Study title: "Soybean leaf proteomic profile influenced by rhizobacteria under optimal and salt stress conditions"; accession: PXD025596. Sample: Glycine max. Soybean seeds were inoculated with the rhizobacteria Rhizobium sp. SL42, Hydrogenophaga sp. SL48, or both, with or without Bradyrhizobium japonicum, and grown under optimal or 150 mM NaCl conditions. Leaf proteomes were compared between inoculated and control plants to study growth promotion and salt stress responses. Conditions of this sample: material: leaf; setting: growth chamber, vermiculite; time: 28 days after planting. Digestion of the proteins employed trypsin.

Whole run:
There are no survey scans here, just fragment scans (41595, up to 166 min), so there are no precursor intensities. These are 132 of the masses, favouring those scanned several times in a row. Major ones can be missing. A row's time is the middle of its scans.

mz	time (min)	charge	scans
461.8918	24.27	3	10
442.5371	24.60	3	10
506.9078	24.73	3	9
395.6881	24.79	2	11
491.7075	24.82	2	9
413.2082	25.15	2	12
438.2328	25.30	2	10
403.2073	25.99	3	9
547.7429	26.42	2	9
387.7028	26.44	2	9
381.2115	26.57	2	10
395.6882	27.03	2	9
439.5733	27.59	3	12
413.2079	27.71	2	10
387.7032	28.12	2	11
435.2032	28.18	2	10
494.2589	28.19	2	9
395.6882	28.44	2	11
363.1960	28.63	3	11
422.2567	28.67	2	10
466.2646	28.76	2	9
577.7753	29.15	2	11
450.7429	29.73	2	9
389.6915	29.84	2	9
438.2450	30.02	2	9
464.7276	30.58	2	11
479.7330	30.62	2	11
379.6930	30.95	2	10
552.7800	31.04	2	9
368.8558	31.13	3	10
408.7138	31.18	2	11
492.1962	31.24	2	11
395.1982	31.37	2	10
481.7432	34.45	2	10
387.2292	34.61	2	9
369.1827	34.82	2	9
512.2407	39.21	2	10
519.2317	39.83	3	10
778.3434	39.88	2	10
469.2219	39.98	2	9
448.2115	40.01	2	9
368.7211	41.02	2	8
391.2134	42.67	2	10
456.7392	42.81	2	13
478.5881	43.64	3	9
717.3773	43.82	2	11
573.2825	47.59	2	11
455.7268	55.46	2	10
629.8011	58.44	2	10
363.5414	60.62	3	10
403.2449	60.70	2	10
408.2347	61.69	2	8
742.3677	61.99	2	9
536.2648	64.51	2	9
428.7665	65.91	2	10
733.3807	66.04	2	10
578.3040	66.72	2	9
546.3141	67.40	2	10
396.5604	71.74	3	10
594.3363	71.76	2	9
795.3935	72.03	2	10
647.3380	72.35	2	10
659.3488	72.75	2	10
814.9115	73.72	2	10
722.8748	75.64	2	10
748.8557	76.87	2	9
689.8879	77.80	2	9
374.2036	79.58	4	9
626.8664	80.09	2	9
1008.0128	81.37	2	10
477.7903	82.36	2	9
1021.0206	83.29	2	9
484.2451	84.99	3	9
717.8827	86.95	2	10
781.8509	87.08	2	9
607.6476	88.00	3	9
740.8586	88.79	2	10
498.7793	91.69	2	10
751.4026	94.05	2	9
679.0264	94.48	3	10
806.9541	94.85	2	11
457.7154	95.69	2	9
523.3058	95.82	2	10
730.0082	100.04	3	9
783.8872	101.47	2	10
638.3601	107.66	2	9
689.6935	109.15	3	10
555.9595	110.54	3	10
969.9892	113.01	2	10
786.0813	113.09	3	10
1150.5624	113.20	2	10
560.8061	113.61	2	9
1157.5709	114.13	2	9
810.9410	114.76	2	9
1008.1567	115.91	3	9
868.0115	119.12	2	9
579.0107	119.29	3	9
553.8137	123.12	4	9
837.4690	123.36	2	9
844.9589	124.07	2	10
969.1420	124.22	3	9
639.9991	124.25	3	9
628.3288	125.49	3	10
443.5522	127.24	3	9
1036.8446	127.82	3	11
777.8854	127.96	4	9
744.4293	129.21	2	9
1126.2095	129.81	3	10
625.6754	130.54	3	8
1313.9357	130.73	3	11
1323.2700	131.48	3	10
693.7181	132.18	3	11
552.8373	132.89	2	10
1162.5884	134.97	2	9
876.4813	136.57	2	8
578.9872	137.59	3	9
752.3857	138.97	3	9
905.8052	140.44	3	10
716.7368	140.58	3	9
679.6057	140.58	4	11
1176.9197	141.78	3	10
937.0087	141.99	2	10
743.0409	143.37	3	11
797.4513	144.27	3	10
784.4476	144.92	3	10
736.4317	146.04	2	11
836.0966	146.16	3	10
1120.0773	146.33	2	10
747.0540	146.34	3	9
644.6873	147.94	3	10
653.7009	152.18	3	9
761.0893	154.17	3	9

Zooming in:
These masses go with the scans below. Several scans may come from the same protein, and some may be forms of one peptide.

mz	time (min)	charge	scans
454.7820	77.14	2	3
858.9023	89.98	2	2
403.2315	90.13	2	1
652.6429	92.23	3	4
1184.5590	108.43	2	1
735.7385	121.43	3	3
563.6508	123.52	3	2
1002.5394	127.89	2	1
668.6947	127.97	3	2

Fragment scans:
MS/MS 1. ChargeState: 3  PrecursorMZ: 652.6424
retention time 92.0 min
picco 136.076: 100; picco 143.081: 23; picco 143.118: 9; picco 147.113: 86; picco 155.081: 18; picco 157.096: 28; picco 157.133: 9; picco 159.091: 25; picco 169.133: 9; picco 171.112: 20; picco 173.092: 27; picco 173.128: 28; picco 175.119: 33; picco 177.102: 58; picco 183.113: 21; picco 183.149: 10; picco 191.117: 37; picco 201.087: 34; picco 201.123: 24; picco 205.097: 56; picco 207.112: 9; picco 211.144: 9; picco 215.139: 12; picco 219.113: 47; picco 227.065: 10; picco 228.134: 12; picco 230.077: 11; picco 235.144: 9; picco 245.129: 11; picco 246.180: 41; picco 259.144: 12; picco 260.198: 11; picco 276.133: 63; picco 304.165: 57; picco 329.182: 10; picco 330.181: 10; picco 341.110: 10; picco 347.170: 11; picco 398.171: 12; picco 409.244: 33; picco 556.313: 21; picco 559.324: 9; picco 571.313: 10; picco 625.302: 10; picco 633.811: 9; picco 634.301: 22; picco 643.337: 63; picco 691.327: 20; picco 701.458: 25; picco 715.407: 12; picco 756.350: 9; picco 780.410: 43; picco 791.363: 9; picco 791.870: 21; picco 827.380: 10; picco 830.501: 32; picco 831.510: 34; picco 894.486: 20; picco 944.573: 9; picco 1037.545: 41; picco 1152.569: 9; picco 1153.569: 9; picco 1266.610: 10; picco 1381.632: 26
Peptide: VGFAAEDNDGSLHSFYVK (confidence 0.99)
Source protein: FAS1 domain-containing protein (LOC100799605, I1M665)
Matched peaks: y1 at 147.113, y2 at 246.180, y3 at 409.244, y4 at 556.313, y5 at 643.337, y6 at 780.410, y9 at 1037.545, y10 at 1152.569, y11 at 1266.610, y11²⁺ at 633.811, y12 at 1381.632, y12²⁺ at 691.327, y14²⁺ at 791.363, b2 at 157.096, b3 at 304.165, y11-NH3²⁺ at 625.302, int GFA at 276.133, int GFAA at 347.170, int SFY at 398.171, imm Y at 136.076, y10 13C at 1153.569

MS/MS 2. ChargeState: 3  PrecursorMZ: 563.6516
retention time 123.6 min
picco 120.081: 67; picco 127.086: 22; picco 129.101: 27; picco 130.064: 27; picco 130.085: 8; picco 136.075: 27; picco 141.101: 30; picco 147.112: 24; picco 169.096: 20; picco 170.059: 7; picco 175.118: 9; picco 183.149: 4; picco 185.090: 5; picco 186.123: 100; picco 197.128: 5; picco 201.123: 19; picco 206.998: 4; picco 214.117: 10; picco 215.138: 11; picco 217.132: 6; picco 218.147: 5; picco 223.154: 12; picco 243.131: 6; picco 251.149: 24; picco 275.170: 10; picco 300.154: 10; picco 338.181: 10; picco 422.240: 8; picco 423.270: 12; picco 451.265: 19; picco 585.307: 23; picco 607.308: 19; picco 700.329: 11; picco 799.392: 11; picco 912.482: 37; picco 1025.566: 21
Peptide: NVLSLHILVDYFGAK (confidence 0.99)
Source protein: FAS1 domain-containing protein (LOC100799605, I1M665)
Matched peaks: y1 at 147.112, y2 at 218.147, y3 at 275.170, y4 at 422.240, y5 at 585.307, y6 at 700.329, y7 at 799.392, y8 at 912.482, y9 at 1025.566, b2 at 214.117, y1-H2O at 129.101, y1-NH3 at 130.085, y2-NH3 at 201.123, a2 at 186.123, int LH-CO at 223.154, int LH at 251.149, int SLH at 338.181, int LSLH at 451.265, imm F at 120.081, imm Y at 136.075

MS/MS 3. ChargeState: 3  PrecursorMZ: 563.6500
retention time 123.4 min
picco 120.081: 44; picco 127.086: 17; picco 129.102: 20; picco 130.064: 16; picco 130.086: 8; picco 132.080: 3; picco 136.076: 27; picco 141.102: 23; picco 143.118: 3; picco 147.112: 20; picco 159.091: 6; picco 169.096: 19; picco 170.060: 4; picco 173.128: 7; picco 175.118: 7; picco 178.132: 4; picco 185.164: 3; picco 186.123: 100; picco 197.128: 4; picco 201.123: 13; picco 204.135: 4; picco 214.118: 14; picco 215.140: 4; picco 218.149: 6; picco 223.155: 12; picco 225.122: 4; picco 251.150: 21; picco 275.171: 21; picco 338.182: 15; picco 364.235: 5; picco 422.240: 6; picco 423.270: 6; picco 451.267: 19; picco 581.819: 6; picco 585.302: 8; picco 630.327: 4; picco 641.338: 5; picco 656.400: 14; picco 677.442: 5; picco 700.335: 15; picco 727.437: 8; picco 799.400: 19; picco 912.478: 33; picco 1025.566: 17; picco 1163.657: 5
Same precursor as scan 2 and at about the same time. The peaks in common include scan 2's y2, y3, y4, y5, y6, y7, y8 and y9.
Peptide: NVLSLHILVDYFGAK (confidence 0.99)
Source protein: FAS1 domain-containing protein (LOC100799605, I1M665)
Matched peaks: y1 at 147.112, y2 at 218.149, y3 at 275.171, y4 at 422.240, y5 at 585.302, y6 at 700.335, y7 at 799.400, y8 at 912.478, y9 at 1025.566, y10²⁺ at 581.819, b2 at 214.118, y1-H2O at 129.102, y1-NH3 at 130.086, y2-NH3 at 201.123, a2 at 186.123, int LH-CO at 223.155, int LH at 251.150, int SLH at 338.182, int LHI at 364.235, int LSLH at 451.267, imm F at 120.081, imm Y at 136.076

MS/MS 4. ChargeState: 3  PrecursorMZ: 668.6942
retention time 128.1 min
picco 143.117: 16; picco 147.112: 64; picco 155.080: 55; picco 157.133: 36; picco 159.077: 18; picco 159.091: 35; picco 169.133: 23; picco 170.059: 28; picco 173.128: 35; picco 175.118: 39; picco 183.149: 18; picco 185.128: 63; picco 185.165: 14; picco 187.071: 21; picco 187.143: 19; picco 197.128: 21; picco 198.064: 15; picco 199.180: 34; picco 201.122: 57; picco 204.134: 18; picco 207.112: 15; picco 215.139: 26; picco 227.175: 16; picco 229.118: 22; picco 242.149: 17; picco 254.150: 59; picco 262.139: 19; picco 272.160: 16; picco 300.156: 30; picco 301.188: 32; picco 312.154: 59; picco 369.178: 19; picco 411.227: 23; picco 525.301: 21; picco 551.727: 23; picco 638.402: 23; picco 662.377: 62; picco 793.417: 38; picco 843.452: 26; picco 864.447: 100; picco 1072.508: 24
Peptide: QTITVLALDNAAMSSLLDK (confidence 0.90)
Source protein: FAS1 domain-containing protein (LOC100799605, I1M665)
Matched peaks: y1 at 147.112, y2 at 262.139, y6 at 662.377, y7 at 793.417, y8 at 864.447, b5-H2O at 525.301, int ALD at 300.156

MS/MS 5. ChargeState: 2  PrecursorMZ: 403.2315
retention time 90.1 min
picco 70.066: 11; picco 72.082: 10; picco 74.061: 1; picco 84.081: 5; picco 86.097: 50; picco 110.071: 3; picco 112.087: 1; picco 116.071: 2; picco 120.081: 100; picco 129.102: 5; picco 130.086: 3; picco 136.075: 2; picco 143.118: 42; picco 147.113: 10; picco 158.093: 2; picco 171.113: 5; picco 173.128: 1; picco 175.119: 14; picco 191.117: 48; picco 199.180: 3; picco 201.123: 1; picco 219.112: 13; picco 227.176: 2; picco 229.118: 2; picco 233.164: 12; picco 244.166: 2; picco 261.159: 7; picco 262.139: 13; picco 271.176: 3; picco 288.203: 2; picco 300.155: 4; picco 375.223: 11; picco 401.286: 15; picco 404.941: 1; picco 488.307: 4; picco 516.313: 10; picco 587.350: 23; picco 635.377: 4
Peptide: AFADLLR (confidence 0.98)
Source protein: FAS1 domain-containing protein (LOC100799605, I1M665)
Matched peaks: y1 at 175.119, y2 at 288.203, y3 at 401.286, y4 at 516.313, y5 at 587.350, b2 at 219.112, y1-NH3 at 158.093, y2-NH3 at 271.176, a2 at 191.117, int LL-CO at 199.180, int DL-CO at 201.123, int LL at 227.176, int DL at 229.118, int ADL at 300.155, imm L/I at 86.097, imm R-NH3 at 112.087, imm F at 120.081

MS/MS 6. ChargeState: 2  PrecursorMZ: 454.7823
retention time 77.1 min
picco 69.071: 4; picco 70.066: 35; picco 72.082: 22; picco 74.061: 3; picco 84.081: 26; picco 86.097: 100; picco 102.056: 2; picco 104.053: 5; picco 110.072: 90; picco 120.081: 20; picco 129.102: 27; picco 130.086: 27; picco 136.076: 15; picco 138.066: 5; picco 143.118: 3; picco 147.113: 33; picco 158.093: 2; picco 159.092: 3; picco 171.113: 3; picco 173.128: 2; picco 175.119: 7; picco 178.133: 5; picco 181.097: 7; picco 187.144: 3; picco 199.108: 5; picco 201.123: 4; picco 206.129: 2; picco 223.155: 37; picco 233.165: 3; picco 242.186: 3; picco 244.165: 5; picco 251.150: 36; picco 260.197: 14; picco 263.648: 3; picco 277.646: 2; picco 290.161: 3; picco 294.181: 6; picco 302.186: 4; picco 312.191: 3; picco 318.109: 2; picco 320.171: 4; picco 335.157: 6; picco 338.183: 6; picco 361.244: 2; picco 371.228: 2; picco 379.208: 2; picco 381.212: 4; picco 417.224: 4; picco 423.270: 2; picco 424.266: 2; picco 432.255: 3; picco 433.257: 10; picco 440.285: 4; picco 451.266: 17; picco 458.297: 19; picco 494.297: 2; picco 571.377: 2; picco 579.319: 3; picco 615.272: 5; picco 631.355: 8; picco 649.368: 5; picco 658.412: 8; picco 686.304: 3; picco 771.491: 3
Peptide: HLSLPTIK (confidence 0.99)
Source protein: FAS1 domain-containing protein (LOC100799605, I1M665)
Matched peaks: y1 at 147.113, y2 at 260.197, y3 at 361.244, y4 at 458.297, y5 at 571.377, y6 at 658.412, y7 at 771.491, b2 at 251.150, b3 at 338.183, b4 at 451.266, b6 at 649.368, y1-H2O at 129.102, y1-NH3 at 130.086, y2-H2O at 242.186, y4-H2O at 440.285, b3-H2O at 320.171, b4-H2O at 433.257, b6-H2O at 631.355, a2 at 223.155, a4 at 423.270, int PT-CO at 171.113, int LS-CO at 173.128, int PT-H2O at 181.097, int PT at 199.108, int LS at 201.123, int LPT-H2O at 294.181, int LPT at 312.191, imm P at 70.066, imm T at 74.061, imm K-NH3 at 84.081, imm L/I at 86.097, imm H at 110.072

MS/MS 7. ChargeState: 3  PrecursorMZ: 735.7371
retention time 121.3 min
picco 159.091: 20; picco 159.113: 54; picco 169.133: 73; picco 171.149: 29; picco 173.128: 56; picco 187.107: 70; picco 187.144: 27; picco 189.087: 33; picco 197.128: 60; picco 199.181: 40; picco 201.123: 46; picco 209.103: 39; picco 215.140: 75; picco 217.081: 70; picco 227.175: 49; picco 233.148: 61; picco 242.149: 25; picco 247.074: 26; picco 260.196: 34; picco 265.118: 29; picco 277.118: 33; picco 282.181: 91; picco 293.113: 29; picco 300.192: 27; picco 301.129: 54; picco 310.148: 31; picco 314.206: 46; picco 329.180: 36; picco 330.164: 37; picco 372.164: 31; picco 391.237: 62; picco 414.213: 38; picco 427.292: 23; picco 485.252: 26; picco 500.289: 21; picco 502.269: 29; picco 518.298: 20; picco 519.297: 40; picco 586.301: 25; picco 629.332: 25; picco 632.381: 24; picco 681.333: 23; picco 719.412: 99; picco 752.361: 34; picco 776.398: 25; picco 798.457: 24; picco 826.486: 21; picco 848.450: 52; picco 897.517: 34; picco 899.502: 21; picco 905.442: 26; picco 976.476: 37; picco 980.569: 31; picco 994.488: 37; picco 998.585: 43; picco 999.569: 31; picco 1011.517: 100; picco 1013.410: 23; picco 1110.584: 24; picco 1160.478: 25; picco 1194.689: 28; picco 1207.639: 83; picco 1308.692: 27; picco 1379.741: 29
Peptide: VSLLLYHATPVYESLQMLK (confidence 0.99)
Source protein: FAS1 domain-containing protein (LOC100799605, I1M665)
Matched peaks: y2 at 260.196, y3 at 391.237, y4 at 519.297, y5 at 632.381, y6 at 719.412, y7 at 848.450, y8 at 1011.517, y9 at 1110.584, y10 at 1207.639, y11 at 1308.692, b2 at 187.107, b3 at 300.192, b7 at 826.486, b8 at 897.517, b11 at 1194.689, y4-NH3 at 502.269, y8-NH3 at 994.488, b3-H2O at 282.181, a2 at 159.113, int PV-CO at 169.133, int SL-CO at 173.128, int ES-CO at 189.087, int PV at 197.128, int LL-CO at 199.181, int SL at 201.123, int HA at 209.103, int ES at 217.081, int LL at 227.175, int LQ at 242.149, int YE-CO at 265.118, int YE at 293.113, int YH at 301.129, int SLL at 314.206, int SLQ at 329.180, int ESL at 330.164, int YHA at 372.164, int LYH at 414.213, int SLLL at 427.292, int LYHA at 485.252

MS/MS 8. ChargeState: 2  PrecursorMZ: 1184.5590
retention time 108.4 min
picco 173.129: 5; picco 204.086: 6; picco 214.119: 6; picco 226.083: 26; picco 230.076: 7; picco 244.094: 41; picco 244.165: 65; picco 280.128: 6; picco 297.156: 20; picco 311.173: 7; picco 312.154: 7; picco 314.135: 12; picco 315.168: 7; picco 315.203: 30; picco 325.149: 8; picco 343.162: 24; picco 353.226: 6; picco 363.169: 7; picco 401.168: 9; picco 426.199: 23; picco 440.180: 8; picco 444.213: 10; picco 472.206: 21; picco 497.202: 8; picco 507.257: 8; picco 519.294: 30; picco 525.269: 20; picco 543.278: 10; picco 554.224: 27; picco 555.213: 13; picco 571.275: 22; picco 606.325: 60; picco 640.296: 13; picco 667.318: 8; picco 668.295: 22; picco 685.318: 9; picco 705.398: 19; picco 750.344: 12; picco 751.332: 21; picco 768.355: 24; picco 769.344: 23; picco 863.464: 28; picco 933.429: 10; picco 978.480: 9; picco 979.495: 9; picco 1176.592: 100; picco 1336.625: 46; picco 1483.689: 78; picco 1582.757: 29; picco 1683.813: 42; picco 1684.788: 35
Peptide: ENVDGGLTVFC[Carbamidomethyl]PTDSAVSGFAPK (confidence 0.99)
Source protein: FAS1 domain-containing protein (LOC100799605, I1M665)
Matched peaks: y2 at 244.165, y3 at 315.203, y5 at 519.294, y6 at 606.325, y7 at 705.398, y9 at 863.464, y10 at 978.480, y12 at 1176.592, y13 at 1336.625, y14 at 1483.689, y15 at 1582.757, y16 at 1683.813, b2 at 244.094, b3 at 343.162, b7 at 685.318, b2-H2O at 226.083, b3-H2O at 325.149, b4-H2O at 440.180, b5-H2O at 497.202, b6-H2O at 554.224, b7-NH3 at 668.295, b8-H2O at 768.355, b8-NH3 at 769.344, a3 at 315.168, int NV at 214.119, int DGG at 230.076, int PTD at 314.135, int SGFA at 363.169, int PTDS at 401.168, int PTDSA at 472.206, int PTDSAV at 571.275

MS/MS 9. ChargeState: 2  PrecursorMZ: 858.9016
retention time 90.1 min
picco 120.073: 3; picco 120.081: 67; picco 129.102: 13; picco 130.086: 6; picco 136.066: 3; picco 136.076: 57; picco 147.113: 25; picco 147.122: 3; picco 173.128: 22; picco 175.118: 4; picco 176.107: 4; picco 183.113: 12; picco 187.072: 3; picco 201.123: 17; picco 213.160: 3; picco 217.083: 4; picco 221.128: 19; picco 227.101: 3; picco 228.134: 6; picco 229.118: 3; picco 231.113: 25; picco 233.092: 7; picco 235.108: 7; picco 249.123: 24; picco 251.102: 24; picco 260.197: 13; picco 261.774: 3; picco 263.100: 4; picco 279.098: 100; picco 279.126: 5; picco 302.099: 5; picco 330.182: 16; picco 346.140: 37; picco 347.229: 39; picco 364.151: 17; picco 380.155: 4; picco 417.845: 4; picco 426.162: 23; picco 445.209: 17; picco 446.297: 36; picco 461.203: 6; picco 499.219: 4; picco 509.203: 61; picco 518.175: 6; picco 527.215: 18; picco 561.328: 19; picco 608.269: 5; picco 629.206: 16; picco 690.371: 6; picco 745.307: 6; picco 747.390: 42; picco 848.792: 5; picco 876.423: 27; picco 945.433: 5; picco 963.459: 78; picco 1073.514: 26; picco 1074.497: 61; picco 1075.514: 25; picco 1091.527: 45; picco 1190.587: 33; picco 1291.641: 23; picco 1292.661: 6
Peptide: YDFTVQSEGEDVSLK (confidence 0.99)
Source protein: FAS1 domain-containing protein (LOC100799605, I1M665)
Matched peaks: y1 at 147.113, y2 at 260.197, y3 at 347.229, y4 at 446.297, y5 at 561.328, y6 at 690.371, y7 at 747.390, y8 at 876.423, y9 at 963.459, y10 at 1091.527, y11 at 1190.587, y12 at 1291.641, b2 at 279.098, b3 at 426.162, b4 at 527.215, y1-H2O at 129.102, y1-NH3 at 130.086, y10-H2O at 1073.514, y10-NH3 at 1074.497, b4-H2O at 509.203, b5-H2O at 608.269, a2 at 251.102, a4 at 499.219, int TV-CO at 173.128, int TV-H2O at 183.113, int EG at 187.072, int TV at 201.123, int SE at 217.083, int FT-CO at 221.128, int VQ at 228.134, int FT-H2O at 231.113, int FT at 249.123, int GED at 302.099, int DFT-H2O at 346.140, int DFT at 364.151, imm F at 120.081, imm Y at 136.076

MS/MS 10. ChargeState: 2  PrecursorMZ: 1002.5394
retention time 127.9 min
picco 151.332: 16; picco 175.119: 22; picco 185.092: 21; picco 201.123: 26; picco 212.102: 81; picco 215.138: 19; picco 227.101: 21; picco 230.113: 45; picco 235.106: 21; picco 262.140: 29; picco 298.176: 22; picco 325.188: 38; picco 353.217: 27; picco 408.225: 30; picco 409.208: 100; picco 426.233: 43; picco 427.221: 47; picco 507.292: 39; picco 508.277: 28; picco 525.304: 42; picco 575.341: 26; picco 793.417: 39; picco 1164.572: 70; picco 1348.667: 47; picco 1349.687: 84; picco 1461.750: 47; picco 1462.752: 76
Peptide: QTITVLALDNAAMSSLLDK (confidence 0.90)
Source protein: FAS1 domain-containing protein (LOC100799605, I1M665)
Matched peaks: y2 at 262.140, y5 at 575.341, y7 at 793.417, y11 at 1164.572, y13 at 1348.667, y14 at 1461.750, b2 at 230.113, b2-H2O at 212.102, b3-H2O at 325.188, b4-H2O at 426.233, b4-NH3 at 427.221, b5-H2O at 525.304, int TV at 201.123, int TI at 215.138, y14 13C at 1462.752

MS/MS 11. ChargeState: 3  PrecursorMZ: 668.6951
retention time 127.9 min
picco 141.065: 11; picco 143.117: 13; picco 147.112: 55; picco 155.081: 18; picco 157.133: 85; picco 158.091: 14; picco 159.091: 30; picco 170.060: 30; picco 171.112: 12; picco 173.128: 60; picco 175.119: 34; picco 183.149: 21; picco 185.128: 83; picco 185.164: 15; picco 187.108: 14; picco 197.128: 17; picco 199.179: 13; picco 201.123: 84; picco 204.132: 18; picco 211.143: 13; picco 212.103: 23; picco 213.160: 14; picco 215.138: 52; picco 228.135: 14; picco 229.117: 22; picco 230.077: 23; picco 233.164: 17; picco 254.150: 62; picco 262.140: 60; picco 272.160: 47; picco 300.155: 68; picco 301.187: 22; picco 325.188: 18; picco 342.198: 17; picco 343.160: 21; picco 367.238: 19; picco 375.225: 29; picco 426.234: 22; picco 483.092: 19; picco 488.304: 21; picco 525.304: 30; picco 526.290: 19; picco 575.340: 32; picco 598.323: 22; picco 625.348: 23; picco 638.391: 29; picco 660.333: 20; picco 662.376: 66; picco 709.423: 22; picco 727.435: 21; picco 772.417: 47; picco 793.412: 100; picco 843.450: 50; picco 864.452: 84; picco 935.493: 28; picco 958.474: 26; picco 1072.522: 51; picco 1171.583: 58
The same neutral mass as scan 10, in a different charge state and at about the same time. Recurring here: that scan's y2, y5 and y7.
Peptide: QTITVLALDNAAMSSLLDK (confidence 0.99)
Source protein: FAS1 domain-containing protein (LOC100799605, I1M665)
Matched peaks: y1 at 147.112, y2 at 262.140, y3 at 375.225, y4 at 488.304, y5 at 575.340, y6 at 662.376, y7 at 793.412, y8 at 864.452, y9 at 935.493, b7 at 727.435, y15-NH3²⁺ at 772.417, b2-H2O at 212.103, b3-H2O at 325.188, b4-H2O at 426.234, b5-H2O at 525.304, b5-NH3 at 526.290, b6-H2O at 638.391, b7-H2O at 709.423, int ALD at 300.155, int LDN at 343.160

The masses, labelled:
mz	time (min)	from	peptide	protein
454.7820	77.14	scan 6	HLSLPTIK	FAS1 domain-containing protein (I1M665)
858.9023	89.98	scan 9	YDFTVQSEGEDVSLK	FAS1 domain-containing protein (I1M665)
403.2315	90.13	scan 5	AFADLLR	FAS1 domain-containing protein (I1M665)
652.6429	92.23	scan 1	VGFAAEDNDGSLHSFYVK	FAS1 domain-containing protein (I1M665)
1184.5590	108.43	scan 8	ENVDGGLTVFC[Carbamidomethyl]PTDSAVSGFAPK	FAS1 domain-containing protein (I1M665)
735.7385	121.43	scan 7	VSLLLYHATPVYESLQMLK	FAS1 domain-containing protein (I1M665)
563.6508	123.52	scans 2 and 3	NVLSLHILVDYFGAK	FAS1 domain-containing protein (I1M665)
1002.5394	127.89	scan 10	QTITVLALDNAAMSSLLDK	FAS1 domain-containing protein (I1M665)
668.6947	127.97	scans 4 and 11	QTITVLALDNAAMSSLLDK	FAS1 domain-containing protein (I1M665)

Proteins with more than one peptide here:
- Scans 1, 2, 3, 4, 5, 6, 7, 8, 9, 10 and 11: 8 peptides of FAS1 domain-containing protein (LOC100799605, I1M665). These scans cover residues 93-134, 173-190, 236-242, 252-274, 284-302 and 319-333 of its 443 residues.